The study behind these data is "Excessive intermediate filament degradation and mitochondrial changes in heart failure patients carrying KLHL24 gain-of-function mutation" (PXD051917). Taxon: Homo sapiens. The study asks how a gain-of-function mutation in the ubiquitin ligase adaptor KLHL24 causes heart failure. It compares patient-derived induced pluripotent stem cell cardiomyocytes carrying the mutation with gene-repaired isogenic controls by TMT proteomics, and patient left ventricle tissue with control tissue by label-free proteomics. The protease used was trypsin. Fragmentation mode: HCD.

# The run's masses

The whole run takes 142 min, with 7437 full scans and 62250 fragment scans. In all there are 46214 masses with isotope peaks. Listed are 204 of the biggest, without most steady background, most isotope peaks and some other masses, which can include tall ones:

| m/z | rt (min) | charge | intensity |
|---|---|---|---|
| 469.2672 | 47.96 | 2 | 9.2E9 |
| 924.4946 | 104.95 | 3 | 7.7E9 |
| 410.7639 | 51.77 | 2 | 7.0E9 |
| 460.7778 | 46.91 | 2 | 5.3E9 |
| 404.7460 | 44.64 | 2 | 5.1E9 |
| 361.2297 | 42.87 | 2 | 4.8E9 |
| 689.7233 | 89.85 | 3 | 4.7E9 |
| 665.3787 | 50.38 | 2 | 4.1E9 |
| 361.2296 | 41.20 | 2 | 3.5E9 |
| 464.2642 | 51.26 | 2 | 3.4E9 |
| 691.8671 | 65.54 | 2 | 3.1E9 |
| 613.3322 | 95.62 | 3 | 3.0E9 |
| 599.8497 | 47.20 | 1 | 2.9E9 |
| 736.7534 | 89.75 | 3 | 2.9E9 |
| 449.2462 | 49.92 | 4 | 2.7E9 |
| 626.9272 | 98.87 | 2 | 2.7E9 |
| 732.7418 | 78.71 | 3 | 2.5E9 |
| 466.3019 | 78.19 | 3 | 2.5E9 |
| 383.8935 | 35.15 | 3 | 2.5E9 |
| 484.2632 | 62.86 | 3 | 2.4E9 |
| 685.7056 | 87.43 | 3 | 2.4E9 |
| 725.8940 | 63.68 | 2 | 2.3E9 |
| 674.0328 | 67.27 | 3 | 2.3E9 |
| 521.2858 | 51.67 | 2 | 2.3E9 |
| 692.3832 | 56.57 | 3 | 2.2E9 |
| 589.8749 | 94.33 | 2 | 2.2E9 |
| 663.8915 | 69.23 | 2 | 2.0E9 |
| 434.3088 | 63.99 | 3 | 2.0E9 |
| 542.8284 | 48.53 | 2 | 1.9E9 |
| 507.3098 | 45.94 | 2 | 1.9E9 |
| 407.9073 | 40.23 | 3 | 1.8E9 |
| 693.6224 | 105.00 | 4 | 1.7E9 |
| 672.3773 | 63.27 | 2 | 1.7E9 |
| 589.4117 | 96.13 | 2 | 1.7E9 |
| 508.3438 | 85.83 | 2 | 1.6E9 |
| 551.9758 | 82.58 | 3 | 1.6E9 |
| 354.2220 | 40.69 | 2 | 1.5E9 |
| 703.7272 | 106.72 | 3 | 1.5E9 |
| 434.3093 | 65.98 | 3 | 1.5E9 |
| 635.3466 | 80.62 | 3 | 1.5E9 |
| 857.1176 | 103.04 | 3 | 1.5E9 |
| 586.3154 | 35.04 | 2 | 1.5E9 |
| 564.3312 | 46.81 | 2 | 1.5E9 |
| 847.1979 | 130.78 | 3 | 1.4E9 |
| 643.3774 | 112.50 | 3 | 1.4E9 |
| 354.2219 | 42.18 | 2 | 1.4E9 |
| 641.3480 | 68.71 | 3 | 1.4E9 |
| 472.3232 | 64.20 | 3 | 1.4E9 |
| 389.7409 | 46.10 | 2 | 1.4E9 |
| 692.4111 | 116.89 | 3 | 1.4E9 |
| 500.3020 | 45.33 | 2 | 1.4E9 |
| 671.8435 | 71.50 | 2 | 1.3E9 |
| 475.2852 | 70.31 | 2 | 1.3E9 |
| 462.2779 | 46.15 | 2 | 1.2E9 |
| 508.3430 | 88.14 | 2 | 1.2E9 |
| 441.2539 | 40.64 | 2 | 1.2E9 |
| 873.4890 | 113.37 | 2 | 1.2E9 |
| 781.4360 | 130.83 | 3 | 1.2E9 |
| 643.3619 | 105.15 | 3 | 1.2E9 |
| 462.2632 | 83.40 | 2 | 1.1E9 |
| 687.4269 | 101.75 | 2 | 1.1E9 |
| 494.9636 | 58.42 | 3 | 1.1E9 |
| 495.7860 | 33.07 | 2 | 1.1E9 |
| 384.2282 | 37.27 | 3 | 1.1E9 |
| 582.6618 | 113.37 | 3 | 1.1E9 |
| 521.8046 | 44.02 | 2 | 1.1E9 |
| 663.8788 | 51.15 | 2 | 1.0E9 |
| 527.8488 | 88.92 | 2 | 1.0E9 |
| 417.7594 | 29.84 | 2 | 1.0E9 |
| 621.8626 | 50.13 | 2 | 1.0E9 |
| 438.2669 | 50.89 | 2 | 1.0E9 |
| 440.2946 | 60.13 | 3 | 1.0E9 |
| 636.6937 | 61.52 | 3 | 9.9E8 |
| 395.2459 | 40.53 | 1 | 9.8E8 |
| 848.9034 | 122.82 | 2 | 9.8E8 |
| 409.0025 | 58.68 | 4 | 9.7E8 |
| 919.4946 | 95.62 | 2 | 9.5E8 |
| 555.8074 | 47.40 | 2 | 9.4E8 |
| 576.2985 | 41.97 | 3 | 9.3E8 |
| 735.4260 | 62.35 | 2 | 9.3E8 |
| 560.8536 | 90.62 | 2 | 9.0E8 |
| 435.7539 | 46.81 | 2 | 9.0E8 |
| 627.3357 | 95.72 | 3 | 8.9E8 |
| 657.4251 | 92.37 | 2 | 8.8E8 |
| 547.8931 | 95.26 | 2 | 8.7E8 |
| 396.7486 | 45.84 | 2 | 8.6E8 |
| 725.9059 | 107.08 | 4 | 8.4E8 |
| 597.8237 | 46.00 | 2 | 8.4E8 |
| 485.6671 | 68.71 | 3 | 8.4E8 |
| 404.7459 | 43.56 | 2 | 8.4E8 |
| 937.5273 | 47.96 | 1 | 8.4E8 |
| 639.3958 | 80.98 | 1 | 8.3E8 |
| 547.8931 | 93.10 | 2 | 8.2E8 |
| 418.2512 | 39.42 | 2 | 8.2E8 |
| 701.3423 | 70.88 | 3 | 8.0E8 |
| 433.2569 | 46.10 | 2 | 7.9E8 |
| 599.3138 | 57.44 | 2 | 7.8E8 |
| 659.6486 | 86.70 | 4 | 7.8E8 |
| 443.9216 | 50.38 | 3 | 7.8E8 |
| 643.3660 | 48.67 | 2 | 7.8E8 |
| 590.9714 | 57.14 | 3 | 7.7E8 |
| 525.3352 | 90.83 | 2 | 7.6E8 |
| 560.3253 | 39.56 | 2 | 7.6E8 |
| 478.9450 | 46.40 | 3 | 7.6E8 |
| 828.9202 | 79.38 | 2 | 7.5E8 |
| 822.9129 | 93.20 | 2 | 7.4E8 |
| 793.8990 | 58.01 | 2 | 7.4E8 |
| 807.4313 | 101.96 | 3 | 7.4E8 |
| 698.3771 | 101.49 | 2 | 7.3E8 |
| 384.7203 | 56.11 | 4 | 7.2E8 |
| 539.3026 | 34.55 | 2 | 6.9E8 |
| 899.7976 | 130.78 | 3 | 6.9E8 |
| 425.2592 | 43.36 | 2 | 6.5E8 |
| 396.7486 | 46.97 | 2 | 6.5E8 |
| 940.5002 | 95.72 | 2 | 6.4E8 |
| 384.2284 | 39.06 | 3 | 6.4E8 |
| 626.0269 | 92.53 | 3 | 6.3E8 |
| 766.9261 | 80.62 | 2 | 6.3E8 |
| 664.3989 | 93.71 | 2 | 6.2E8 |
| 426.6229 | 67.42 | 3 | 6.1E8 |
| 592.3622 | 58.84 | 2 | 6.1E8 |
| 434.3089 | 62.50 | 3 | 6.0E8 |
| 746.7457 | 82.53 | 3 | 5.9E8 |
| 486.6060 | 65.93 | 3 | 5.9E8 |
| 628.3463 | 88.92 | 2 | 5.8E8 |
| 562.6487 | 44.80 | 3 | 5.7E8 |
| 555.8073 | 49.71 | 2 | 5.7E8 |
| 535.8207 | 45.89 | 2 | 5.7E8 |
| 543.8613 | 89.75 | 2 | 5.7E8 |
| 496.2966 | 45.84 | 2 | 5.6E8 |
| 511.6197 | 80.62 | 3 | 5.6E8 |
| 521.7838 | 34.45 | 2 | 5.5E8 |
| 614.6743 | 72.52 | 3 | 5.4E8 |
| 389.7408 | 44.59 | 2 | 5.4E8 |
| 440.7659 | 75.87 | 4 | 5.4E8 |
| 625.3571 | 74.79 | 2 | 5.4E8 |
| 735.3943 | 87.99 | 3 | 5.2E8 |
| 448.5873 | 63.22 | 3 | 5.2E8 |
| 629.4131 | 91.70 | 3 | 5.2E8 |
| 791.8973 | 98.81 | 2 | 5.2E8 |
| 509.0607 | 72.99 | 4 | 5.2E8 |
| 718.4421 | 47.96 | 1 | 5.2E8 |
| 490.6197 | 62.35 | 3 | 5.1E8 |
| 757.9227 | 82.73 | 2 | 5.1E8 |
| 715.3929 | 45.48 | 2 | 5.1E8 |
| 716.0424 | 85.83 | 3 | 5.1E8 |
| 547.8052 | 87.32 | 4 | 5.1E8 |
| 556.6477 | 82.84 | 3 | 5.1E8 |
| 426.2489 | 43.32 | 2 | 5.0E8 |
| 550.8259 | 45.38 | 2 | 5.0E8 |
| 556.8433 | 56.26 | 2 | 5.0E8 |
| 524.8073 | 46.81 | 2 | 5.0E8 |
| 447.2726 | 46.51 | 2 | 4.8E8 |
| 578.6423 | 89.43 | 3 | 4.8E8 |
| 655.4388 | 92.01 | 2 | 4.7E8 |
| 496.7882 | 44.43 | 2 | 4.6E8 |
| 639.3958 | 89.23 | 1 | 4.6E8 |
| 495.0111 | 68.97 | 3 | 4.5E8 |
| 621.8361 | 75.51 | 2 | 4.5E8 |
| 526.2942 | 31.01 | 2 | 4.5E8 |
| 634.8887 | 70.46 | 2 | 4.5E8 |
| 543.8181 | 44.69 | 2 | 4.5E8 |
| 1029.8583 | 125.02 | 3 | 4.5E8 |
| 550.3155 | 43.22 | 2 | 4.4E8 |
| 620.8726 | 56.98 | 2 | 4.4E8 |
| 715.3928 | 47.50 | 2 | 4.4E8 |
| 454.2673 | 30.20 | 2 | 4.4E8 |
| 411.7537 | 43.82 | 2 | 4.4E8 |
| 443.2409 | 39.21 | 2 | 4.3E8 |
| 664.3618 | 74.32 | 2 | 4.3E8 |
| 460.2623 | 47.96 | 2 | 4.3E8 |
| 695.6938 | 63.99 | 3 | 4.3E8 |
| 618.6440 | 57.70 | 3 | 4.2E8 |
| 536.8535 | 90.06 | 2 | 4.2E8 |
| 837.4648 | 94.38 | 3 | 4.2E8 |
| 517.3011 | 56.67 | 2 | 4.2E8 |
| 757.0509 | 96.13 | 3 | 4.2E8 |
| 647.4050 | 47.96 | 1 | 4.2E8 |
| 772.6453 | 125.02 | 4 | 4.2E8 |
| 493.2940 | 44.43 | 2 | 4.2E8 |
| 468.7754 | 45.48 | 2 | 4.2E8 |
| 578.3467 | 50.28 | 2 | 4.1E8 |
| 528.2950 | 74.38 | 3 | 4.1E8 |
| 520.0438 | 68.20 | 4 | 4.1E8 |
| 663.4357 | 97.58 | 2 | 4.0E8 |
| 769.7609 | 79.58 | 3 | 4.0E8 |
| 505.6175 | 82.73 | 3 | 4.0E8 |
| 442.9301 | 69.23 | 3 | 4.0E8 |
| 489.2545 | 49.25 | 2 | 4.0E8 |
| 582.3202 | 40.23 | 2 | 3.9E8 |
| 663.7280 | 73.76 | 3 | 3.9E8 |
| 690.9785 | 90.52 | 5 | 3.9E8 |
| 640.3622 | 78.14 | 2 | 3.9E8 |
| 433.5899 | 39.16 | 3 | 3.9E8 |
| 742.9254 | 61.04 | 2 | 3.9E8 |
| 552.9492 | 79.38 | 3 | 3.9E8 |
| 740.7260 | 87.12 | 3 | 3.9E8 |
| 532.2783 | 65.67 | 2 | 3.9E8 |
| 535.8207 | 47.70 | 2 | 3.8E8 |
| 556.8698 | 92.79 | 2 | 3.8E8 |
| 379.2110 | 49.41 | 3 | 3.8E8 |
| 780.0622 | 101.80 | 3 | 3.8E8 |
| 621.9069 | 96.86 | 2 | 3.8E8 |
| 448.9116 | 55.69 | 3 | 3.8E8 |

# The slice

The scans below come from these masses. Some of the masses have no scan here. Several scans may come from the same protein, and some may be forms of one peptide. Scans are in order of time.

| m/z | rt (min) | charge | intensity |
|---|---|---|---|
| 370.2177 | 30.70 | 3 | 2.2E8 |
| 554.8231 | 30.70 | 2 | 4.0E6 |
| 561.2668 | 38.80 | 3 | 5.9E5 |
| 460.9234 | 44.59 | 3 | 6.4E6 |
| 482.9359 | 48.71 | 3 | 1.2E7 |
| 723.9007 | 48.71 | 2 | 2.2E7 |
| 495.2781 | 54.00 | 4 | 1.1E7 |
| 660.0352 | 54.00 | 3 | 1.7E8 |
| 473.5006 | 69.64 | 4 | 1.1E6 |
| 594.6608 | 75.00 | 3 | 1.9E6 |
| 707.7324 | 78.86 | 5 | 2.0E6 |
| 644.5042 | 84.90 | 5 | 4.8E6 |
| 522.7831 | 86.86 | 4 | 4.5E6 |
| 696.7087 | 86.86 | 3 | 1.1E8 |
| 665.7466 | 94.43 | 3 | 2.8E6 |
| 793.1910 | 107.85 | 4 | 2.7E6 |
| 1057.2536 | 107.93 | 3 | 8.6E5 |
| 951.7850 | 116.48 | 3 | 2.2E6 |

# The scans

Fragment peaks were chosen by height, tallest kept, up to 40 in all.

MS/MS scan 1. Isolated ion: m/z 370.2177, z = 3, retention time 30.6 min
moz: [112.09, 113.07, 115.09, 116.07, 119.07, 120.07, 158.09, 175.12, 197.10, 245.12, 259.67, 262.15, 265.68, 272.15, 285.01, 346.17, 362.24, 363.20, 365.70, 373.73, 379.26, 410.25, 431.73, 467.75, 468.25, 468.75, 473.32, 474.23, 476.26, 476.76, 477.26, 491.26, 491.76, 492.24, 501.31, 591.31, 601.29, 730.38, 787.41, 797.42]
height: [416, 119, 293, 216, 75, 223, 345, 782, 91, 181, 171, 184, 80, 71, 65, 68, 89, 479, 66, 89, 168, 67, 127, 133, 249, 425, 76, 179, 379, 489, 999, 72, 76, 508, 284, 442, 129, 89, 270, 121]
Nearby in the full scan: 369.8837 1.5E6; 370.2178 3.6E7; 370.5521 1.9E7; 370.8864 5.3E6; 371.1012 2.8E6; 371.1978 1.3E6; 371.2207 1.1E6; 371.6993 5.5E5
Ions assigned: 175.12 -> y1, 492.24 -> y4, 363.20 -> y3, 591.31 -> y5, 112.09 -> imm(R-NH3), 158.09 -> y1-NH3, 501.31 -> b2-NH3, 262.15 -> y2, 245.12 -> y2-NH3, 474.23 -> y4-H2O, 259.67 -> b2²⁺, 373.73 -> b4²⁺, 362.24 -> b1, 730.38 -> y6-NH3, 346.17 -> y3-NH3, 365.70 -> y6-NH3²⁺
Peptide: (+304.21)-GRVETSR
Confidence in the match: 99%
Other possibilities: n/a

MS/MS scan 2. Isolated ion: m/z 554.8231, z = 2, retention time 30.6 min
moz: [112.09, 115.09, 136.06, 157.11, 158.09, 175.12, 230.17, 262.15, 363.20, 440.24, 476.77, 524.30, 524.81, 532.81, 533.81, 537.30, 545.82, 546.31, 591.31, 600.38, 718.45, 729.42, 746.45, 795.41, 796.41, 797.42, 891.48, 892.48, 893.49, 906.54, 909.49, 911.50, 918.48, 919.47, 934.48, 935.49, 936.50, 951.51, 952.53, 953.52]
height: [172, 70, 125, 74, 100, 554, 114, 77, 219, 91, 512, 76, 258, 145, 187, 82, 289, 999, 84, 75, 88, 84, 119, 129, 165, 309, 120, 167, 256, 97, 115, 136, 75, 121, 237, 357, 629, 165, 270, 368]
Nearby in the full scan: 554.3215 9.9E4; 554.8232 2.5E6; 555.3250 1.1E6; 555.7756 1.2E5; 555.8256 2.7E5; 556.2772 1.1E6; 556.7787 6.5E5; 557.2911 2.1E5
Same neutral mass as scan 1, at another charge and at about the same time. The peaks in common include that scan's y1, y2, y3 and y5.
Ions assigned: 546.31 -> parent-NH3²⁺, 175.12 -> y1, 545.82 -> parent-H2O²⁺, 363.20 -> y3, 112.09 -> imm(R-NH3), 746.45 -> b4, 158.09 -> y1-NH3, 718.45 -> a4, 729.42 -> b4-NH3, 591.31 -> y5, 262.15 -> y2, 600.38 -> b3-NH3, 157.11 -> y1-H2O
Peptide: (+304.21)-GRVETSR
Confidence in the match: 98%
Other possibilities: n/a

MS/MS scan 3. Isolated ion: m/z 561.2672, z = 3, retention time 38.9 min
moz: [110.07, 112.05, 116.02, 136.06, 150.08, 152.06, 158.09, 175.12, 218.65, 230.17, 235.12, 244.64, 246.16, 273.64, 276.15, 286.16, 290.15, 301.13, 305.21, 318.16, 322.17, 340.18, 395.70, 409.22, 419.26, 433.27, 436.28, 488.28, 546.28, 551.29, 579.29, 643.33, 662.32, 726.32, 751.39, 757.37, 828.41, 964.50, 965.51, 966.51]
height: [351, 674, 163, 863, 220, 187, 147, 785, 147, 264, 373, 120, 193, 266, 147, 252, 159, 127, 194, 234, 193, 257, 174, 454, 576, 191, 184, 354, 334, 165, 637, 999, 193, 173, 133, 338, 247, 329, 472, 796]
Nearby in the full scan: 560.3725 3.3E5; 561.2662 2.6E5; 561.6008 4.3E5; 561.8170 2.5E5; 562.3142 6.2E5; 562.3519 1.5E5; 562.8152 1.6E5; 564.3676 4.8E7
Ions assigned: 643.33 -> y5, 175.12 -> y1, 579.29 -> b2, 419.26 -> b1, 409.22 -> y3, 235.12 -> internal PH, 110.07 -> imm(H), 757.37 -> y6, 546.28 -> y4, 273.64 -> y4²⁺, 828.41 -> y7, 305.21 -> whole tag, 322.17 -> y5²⁺, 662.32 -> b3-CH4SO, 246.16 -> y2, 726.32 -> b3, 551.29 -> a2, 158.09 -> y1-NH3, 301.13 -> internal HY
Peptide: (+304.21)-NC(+57.02)M(+15.99)QANPHYAR
Confidence in the match: 99%
Other possibilities: n/a

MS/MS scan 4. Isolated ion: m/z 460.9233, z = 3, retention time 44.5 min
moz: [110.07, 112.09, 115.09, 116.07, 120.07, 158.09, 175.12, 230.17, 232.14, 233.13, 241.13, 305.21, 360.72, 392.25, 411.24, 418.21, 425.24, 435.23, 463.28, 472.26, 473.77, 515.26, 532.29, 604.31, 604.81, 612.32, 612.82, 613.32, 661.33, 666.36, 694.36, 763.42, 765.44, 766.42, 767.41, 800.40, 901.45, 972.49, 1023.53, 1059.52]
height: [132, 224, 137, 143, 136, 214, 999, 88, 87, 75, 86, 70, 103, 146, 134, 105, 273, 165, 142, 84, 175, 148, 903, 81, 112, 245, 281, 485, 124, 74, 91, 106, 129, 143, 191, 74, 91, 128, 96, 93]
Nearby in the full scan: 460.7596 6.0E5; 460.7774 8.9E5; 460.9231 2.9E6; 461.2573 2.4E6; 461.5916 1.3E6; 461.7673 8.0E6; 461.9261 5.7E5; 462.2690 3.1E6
Ions assigned: 175.12 -> y1, 532.29 -> y4, 425.24 -> b5²⁺, 112.09 -> imm(R-NH3), 158.09 -> y1-NH3, 473.77 -> b6²⁺, 435.23 -> y3, 515.26 -> y4-NH3, 392.25 -> b1, 463.28 -> b2, 972.49 -> y8-NH3, 661.33 -> y5, 418.21 -> y3-NH3, 360.72 -> b4²⁺, 901.45 -> y7-NH3, 800.40 -> y6-NH3, 305.21 -> whole tag
Peptide: (+304.21)-SATREPPYR
Confidence in the match: 99%
Other possibilities: n/a

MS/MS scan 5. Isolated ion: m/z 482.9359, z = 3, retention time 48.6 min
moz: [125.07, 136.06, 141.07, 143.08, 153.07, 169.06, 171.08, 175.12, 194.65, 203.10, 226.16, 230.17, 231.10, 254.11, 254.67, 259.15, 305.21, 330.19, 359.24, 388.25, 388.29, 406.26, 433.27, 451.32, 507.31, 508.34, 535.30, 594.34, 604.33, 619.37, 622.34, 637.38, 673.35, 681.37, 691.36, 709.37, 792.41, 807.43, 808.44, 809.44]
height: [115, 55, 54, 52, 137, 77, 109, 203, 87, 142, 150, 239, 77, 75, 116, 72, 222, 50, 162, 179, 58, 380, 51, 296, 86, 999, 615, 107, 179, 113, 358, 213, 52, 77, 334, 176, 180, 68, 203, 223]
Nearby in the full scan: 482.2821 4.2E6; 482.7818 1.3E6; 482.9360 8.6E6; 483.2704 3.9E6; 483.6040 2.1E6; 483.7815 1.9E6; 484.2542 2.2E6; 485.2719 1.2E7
Ions assigned: 508.34 -> y2, 535.30 -> b2, 406.26 -> b1, 622.34 -> b3, 691.36 -> b4-H2O, 451.32 -> y1, 305.21 -> whole tag, 637.38 -> y3, 808.44 -> y5-NH3, 792.41 -> b5-H2O, 604.33 -> b3-H2O, 709.37 -> b4, 226.16 -> y1²⁺, 203.10 -> internal TE-CO, 254.67 -> y2²⁺, 619.37 -> y3-H2O, 594.34 -> a3, 507.31 -> a2, 681.37 -> a4, 231.10 -> internal TE
Peptide: (+304.21)-TESSTEGK(+304.21)
Confidence in the match: 99%
Other possibilities: n/a

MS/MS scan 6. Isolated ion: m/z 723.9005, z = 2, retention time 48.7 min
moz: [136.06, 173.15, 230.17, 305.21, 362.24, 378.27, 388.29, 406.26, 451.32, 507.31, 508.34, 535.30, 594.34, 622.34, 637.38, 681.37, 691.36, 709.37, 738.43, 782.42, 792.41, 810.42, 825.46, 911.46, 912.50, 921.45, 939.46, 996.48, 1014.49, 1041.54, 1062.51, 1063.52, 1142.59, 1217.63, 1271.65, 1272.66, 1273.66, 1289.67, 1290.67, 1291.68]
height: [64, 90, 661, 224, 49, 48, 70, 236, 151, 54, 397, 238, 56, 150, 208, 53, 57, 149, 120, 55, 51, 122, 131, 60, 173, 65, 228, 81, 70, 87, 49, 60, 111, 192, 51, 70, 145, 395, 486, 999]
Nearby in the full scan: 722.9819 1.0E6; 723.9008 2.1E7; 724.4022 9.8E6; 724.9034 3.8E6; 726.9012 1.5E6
Same neutral mass as scan 5, at another charge and at about the same time. Shared peaks include scan 5's b1, b2, b3, b4, y1, y2 and y3.
Ions assigned: 508.34 -> y2, 535.30 -> b2, 406.26 -> b1, 939.46 -> b6, 305.21 -> whole tag, 637.38 -> y3, 912.50 -> y6, 451.32 -> y1, 622.34 -> b3, 709.37 -> b4, 825.46 -> y5, 810.42 -> b5, 738.43 -> y4, 1041.54 -> y7, 996.48 -> b7, 921.45 -> b6-H2O, 911.46 -> a6, 691.36 -> b4-H2O, 594.34 -> a3, 782.42 -> a5, 507.31 -> a2, 681.37 -> a4, 792.41 -> b5-H2O, 378.27 -> a1
Peptide: (+304.21)-TESSTEGK(+304.21)
Confidence in the match: 99%
Other possibilities: n/a

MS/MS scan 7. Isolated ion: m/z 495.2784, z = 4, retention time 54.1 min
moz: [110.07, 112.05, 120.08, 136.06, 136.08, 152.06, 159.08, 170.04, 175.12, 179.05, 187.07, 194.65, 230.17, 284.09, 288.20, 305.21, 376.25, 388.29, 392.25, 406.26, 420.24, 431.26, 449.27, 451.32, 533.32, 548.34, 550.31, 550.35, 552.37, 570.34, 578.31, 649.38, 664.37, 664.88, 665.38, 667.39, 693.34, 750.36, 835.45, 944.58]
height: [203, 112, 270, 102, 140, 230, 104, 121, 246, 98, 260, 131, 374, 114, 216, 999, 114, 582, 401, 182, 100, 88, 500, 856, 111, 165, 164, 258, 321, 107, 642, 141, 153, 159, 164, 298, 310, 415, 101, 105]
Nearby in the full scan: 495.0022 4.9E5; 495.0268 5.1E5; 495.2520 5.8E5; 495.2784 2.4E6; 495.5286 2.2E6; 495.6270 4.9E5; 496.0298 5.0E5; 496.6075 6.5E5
Ions assigned: 305.21 -> whole tag, 451.32 -> y1, 578.31 -> b3, 449.27 -> b2, 750.36 -> b5, 392.25 -> b1, 552.37 -> y2, 693.34 -> b4, 667.39 -> y3, 187.07 -> internal GE, 550.35 -> y4²⁺, 548.34 -> internal K(+304.21)D, 550.31 -> a3, 649.38 -> y3-H2O, 159.08 -> internal GE-CO, 431.26 -> b2-H2O
Peptide: (+304.21)-SGEDGEK(+304.21)DTK(+304.21)
Confidence in the match: 99%
Other possibilities: n/a

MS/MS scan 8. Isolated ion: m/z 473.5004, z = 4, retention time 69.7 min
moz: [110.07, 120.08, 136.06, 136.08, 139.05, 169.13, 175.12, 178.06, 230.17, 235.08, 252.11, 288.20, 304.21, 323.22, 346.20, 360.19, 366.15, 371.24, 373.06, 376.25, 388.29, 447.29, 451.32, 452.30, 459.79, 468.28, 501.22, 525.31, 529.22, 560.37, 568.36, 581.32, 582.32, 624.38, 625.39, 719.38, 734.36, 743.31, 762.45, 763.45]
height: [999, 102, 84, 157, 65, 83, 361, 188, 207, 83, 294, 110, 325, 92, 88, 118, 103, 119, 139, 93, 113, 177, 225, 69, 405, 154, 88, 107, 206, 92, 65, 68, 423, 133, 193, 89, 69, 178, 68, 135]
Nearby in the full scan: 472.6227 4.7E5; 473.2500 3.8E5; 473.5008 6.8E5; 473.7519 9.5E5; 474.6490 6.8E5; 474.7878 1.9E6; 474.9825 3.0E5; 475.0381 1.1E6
Ions assigned: 110.07 -> imm(H), 459.79 -> y5²⁺, 175.12 -> y1, 304.21 -> y2²⁺, 252.11 -> b2, 529.22 -> b5, 743.31 -> b7, 136.08 -> imm(Y), 525.31 -> y6²⁺, 366.15 -> b4, 501.22 -> a5, 235.08 -> b2-NH3
Peptide: NHGGYVDVMPVDK(+304.21)R
Confidence in the match: 99%
Other possibilities: n/a

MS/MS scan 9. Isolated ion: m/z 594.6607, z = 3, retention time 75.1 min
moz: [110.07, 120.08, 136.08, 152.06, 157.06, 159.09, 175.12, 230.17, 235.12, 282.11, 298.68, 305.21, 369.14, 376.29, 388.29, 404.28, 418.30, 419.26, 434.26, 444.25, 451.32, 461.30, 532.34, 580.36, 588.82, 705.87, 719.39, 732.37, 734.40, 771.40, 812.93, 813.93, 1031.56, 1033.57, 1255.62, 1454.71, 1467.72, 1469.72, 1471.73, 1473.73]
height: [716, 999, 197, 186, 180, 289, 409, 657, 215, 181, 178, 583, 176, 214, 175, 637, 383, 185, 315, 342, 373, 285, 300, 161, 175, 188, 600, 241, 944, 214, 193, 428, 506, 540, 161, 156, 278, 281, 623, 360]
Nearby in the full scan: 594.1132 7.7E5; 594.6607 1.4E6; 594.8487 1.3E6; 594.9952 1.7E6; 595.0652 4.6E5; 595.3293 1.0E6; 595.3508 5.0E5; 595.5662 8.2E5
Ions assigned: 404.28 -> b1, 305.21 -> whole tag, 451.32 -> y1, 444.25 -> b5²⁺, 159.09 -> imm(W), 376.29 -> a1, 580.36 -> y2
Peptide: (+304.21)-VPRDDWEEK(+304.21)
Confidence in the match: 90%
Other possibilities: n/a

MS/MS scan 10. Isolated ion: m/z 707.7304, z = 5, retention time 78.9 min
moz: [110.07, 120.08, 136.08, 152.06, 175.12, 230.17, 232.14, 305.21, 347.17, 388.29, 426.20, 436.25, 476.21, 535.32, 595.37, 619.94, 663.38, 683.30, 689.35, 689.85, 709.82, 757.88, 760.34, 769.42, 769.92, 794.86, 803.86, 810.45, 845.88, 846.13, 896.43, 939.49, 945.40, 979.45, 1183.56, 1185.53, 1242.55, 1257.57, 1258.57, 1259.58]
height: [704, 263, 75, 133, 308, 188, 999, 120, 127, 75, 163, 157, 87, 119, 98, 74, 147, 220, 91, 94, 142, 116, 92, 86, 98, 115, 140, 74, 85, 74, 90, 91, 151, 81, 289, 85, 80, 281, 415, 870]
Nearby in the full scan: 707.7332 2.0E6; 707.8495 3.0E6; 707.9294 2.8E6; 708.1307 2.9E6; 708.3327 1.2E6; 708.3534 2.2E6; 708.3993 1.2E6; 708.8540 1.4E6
Ions assigned: 110.07 -> imm(H), 175.12 -> y1, 120.08 -> imm(F), 683.30 -> y5, 426.20 -> b4²⁺, 945.40 -> y7, 709.82 -> b9²⁺, 803.86 -> b11²⁺, 305.21 -> whole tag, 757.88 -> y9²⁺, 794.86 -> b11-H2O²⁺, 689.85 -> y8²⁺ isotope, 760.34 -> b10²⁺, 689.35 -> y8²⁺, 896.43 -> y11²⁺, 136.08 -> imm(Y), 619.94 -> b13³⁺
Peptide: (+304.21)-C(+57.02)RDDSFFGETSHNYHK(+304.21)FDSEYER
Confidence in the match: 99%
Other possibilities: n/a

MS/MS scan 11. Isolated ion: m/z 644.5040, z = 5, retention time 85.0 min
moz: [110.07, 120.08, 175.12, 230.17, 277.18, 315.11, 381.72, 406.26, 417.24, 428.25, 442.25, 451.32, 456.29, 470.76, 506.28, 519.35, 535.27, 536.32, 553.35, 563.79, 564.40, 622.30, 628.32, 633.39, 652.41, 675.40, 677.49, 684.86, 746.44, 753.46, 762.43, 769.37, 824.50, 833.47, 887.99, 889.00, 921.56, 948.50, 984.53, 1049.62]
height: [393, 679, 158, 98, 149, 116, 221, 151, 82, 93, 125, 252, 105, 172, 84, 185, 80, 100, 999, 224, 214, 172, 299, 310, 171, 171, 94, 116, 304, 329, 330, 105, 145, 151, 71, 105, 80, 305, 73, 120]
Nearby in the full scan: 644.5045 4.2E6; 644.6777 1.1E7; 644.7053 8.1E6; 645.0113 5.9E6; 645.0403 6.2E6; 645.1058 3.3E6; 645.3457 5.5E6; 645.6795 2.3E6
Ions assigned: 120.08 -> imm(F), 110.07 -> imm(H), 622.30 -> b3, 175.12 -> y1, 769.37 -> b4, 535.27 -> b2
Peptide: (+304.21)-DDSFFGETSHNYHK(+304.21)FDSEYER
Confidence in the match: 60%
Other possibilities: n/a
Probable co-eluting peptide: (+304.21)-TLNEADC(+57.02)ATVPPAIR/3 at m/z 644.68, with 456.29 -> y4, 519.35 -> b2, 553.35 -> y5, 633.39 -> b3, 652.41 -> y6, 753.46 -> y7, 762.43 -> b4, 824.50 -> y8, 833.47 -> b5, 948.50 -> b6, 984.53 -> y9

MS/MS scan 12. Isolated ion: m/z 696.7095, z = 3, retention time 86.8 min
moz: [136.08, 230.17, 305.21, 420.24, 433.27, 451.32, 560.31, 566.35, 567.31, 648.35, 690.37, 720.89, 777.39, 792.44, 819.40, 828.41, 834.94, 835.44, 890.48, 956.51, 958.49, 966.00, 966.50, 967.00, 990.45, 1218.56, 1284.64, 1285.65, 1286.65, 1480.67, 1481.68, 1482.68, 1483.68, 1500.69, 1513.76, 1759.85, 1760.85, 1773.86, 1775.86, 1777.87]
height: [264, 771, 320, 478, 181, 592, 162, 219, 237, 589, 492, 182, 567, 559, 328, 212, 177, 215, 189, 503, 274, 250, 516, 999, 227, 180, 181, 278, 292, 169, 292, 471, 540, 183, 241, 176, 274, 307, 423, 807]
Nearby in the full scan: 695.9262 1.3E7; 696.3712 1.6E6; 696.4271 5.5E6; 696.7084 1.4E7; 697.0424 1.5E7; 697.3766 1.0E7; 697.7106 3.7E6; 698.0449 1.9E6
Ions assigned: 451.32 -> y1, 648.35 -> b3, 777.39 -> b4, 792.44 -> y4, 420.24 -> b1, 819.40 -> b11²⁺, 305.21 -> whole tag, 136.08 -> imm(Y), 567.31 -> b7²⁺, 566.35 -> y2, 835.44 -> y11²⁺ isotope, 890.48 -> b5, 720.89 -> y9²⁺, 834.94 -> y11²⁺
Peptide: (+304.21)-DLDELSRYPEDK(+304.21)
Confidence in the match: 99%
Other possibilities: n/a

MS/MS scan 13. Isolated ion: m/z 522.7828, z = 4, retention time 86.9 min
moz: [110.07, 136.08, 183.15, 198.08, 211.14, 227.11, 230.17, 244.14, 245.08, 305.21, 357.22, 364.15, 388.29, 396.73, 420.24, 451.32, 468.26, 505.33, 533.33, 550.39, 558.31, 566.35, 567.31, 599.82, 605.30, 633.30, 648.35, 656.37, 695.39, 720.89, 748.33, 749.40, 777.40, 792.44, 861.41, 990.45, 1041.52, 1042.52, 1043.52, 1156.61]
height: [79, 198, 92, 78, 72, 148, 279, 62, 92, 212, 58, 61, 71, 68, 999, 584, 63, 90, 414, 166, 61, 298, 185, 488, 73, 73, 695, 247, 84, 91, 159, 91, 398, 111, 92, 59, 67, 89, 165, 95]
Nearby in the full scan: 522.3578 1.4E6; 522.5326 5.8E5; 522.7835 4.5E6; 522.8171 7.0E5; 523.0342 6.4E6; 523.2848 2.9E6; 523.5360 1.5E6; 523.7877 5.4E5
Same neutral mass as scan 12, at another charge and at about the same time. Recurring here: scan 12's b1, b3, b4, b7²⁺, y1, y2, y4 and y9²⁺.
Ions assigned: 420.24 -> b1, 648.35 -> b3, 451.32 -> y1, 599.82 -> y7²⁺, 533.33 -> b2, 777.40 -> b4, 566.35 -> y2, 656.37 -> y8²⁺, 305.21 -> whole tag, 136.08 -> imm(Y), 567.31 -> b7²⁺, 792.44 -> y4, 245.08 -> internal DE, 720.89 -> y9²⁺, 749.40 -> a4, 505.33 -> a2, 695.39 -> y3, 396.73 -> y4²⁺, 244.14 -> internal SR, 558.31 -> b7-H2O²⁺, 357.22 -> internal LSR
Peptide: (+304.21)-DLDELSRYPEDK(+304.21)
Confidence in the match: 99%
Other possibilities: n/a

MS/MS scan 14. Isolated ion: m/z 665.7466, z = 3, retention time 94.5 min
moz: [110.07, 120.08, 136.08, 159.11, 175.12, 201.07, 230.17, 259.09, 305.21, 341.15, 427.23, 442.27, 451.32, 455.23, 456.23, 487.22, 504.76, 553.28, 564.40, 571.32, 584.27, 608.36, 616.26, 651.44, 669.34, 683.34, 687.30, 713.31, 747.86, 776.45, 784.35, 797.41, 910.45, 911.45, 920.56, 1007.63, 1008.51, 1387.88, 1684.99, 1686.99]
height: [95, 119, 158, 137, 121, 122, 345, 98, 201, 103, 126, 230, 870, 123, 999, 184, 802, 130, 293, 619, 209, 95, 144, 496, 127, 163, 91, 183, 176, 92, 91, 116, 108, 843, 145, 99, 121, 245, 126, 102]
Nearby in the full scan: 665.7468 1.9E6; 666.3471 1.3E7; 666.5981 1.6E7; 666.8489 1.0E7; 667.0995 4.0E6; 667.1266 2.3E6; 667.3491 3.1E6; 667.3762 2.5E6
Ions assigned: 1387.88 -> y10, 305.21 -> whole tag, 175.12 -> y1, 120.08 -> imm(F), 1007.63 -> y6, 608.36 -> b3, 776.45 -> b5
Peptide: (+304.21)-TTTPALVFGK(+304.21)PVR
Confidence in the match: 60%
Other possibilities: n/a

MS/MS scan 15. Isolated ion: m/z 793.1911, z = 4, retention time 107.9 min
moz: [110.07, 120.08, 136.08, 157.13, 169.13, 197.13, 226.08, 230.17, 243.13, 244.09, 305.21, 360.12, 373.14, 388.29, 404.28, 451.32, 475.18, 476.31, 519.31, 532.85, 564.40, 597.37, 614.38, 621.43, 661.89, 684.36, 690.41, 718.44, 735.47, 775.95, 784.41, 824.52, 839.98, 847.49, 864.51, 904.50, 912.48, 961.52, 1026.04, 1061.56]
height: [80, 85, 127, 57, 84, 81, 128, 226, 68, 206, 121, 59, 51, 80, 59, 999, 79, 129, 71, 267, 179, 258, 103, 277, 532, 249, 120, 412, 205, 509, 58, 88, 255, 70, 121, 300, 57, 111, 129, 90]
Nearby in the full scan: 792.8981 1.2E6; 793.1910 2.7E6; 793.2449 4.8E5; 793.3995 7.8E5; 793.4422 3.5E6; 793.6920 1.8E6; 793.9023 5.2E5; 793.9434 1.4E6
Ions assigned: 451.32 -> y1, 661.89 -> b6²⁺, 775.95 -> b8²⁺, 718.44 -> b7²⁺, 904.50 -> b10²⁺, 621.43 -> y3, 532.85 -> b4²⁺, 597.37 -> b5²⁺, 839.98 -> b9²⁺, 244.09 -> internal DQ, 735.47 -> y4, 564.40 -> y2, 1026.04 -> b12²⁺, 476.31 -> b3²⁺, 305.21 -> whole tag, 864.51 -> y5, 961.52 -> b11²⁺, 1061.56 -> b13²⁺, 519.31 -> b2, 847.49 -> y5-NH3, 243.13 -> internal IE, 404.28 -> b1, 373.14 -> internal DQE
Peptide: (+304.21)-VDK(+304.21)IEELDQENEAALENGIK(+304.21)
Confidence in the match: 99%
Other possibilities: n/a

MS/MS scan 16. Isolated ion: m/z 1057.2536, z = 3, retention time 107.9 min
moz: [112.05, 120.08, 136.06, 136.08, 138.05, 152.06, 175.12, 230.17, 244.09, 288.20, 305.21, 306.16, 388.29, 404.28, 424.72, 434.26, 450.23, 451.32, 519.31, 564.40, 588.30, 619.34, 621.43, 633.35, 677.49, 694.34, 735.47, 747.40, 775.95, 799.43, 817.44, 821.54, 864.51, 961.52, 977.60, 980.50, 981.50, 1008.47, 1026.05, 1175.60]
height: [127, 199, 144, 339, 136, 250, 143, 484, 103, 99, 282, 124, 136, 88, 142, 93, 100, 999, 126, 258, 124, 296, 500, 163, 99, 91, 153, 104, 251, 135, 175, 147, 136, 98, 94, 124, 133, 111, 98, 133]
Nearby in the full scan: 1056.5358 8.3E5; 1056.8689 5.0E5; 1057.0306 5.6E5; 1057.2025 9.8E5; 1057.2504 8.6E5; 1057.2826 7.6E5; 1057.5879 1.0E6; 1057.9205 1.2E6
Same neutral mass as scan 15, in a different charge state and at about the same time. The peaks in common include scan 15's b8²⁺, b11²⁺, b12²⁺, y1, y2, y3, y4 and y5.
Ions assigned: 451.32 -> y1, 621.43 -> y3, 305.21 -> whole tag, 564.40 -> y2, 775.95 -> b8²⁺, 735.47 -> y4, 864.51 -> y5, 519.31 -> b2, 980.50 -> y15-NH3²⁺, 961.52 -> b11²⁺, 1026.05 -> b12²⁺, 977.60 -> y6, 404.28 -> b1
Peptide: (+304.21)-VDK(+304.21)IEELDQENEAALENGIK(+304.21)
Confidence in the match: 99%
Other possibilities: n/a

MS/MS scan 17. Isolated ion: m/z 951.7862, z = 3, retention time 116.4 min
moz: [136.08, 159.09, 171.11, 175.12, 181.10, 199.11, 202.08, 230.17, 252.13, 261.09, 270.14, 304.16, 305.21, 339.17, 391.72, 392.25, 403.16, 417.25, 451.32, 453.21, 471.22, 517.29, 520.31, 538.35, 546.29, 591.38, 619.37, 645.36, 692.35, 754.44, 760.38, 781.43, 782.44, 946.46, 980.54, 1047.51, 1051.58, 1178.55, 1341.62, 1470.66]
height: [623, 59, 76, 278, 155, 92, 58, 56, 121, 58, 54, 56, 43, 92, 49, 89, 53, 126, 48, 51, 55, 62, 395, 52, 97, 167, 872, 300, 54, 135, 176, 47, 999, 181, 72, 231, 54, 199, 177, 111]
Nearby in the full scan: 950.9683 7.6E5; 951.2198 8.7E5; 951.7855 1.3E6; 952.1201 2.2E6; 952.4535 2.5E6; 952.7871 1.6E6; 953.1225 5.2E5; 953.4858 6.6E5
Ions assigned: 782.44 -> b4, 619.37 -> b3, 136.08 -> imm(Y), 520.31 -> b2, 645.36 -> y5, 175.12 -> y1, 1047.51 -> y8, 1178.55 -> y9, 946.46 -> y7, 1341.62 -> y10, 760.38 -> y6, 591.38 -> a3, 181.10 -> internal PT-H2O, 754.44 -> a4, 417.25 -> y3, 252.13 -> internal PTA-H2O, 1470.66 -> y11, 546.29 -> y4, 199.11 -> internal PT, 392.25 -> b1, 171.11 -> internal PT-CO, 980.54 -> b6, 159.09 -> imm(W), 261.09 -> internal ME, 202.08 -> internal SN, 304.16 -> y2, 471.22 -> internal PTASN, 270.14 -> internal PTA, 1051.58 -> b7, 403.16 -> internal TWD, 305.21 -> whole tag
Peptide: (+304.21)-SQVYPTASNMEYMTWDVELER
Confidence in the match: 99%
Other possibilities: n/a

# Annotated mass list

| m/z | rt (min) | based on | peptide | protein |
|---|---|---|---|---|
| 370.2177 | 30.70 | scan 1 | (+304.21)-GRVETSR | MATR3 |
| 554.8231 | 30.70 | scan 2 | (+304.21)-GRVETSR | MATR3 |
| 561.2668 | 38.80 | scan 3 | (+304.21)-NC(+57.02)M(+15.99)QANPHYAR | CRISPLD1 |
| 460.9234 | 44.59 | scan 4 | (+304.21)-SATREPPYR | MATR3 |
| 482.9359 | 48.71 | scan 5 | (+304.21)-TESSTEGK(+304.21) | MATR3 |
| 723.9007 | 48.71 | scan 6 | (+304.21)-TESSTEGK(+304.21) | MATR3 |
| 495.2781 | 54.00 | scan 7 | (+304.21)-SGEDGEK(+304.21)DTK(+304.21) | MATR3 |
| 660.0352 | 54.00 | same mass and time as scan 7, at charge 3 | (+304.21)-SGEDGEK(+304.21)DTK(+304.21) | MATR3 |
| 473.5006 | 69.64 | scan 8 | NHGGYVDVMPVDK(+304.21)R | CRISPLD1 |
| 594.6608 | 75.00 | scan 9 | (+304.21)-VPRDDWEEK(+304.21) | MATR3 |
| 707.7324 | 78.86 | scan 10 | (+304.21)-C(+57.02)RDDSFFGETSHNYHK(+304.21)FDSEYER | MATR3 |
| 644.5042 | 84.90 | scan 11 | (+304.21)-DDSFFGETSHNYHK(+304.21)FDSEYER (uncertain) | MATR3, if the peptide is right |
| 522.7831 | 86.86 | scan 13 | (+304.21)-DLDELSRYPEDK(+304.21) | MATR3 |
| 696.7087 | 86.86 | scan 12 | (+304.21)-DLDELSRYPEDK(+304.21) | MATR3 |
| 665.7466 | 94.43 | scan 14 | (+304.21)-TTTPALVFGK(+304.21)PVR (uncertain) | MATR3, if the peptide is right |
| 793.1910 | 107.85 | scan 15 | (+304.21)-VDK(+304.21)IEELDQENEAALENGIK(+304.21) | MATR3 |
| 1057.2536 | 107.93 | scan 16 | (+304.21)-VDK(+304.21)IEELDQENEAALENGIK(+304.21) | MATR3 |
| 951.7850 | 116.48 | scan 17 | (+304.21)-SQVYPTASNMEYMTWDVELER | CRISPLD1 |

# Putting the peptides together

- Scans 1, 2, 4, 5, 6, 7, 9, 10, 12, 13, 15 and 16: 8 peptides of Matrin-3 (MATR3, P43243). These scans cover residues 121-132, 164-181, 230-252, 392-398, 618-625, 631-640 and 717-736 of its 847 residues. Scans 11 and 14 may belong here too.
- Scans 3, 8 and 17: 3 peptides of Cysteine-rich secretory protein LCCL domain-containing 1 (CRISPLD1, Q9H336). These scans cover residues 74-94, 421-431 and 456-469 of its 500 residues.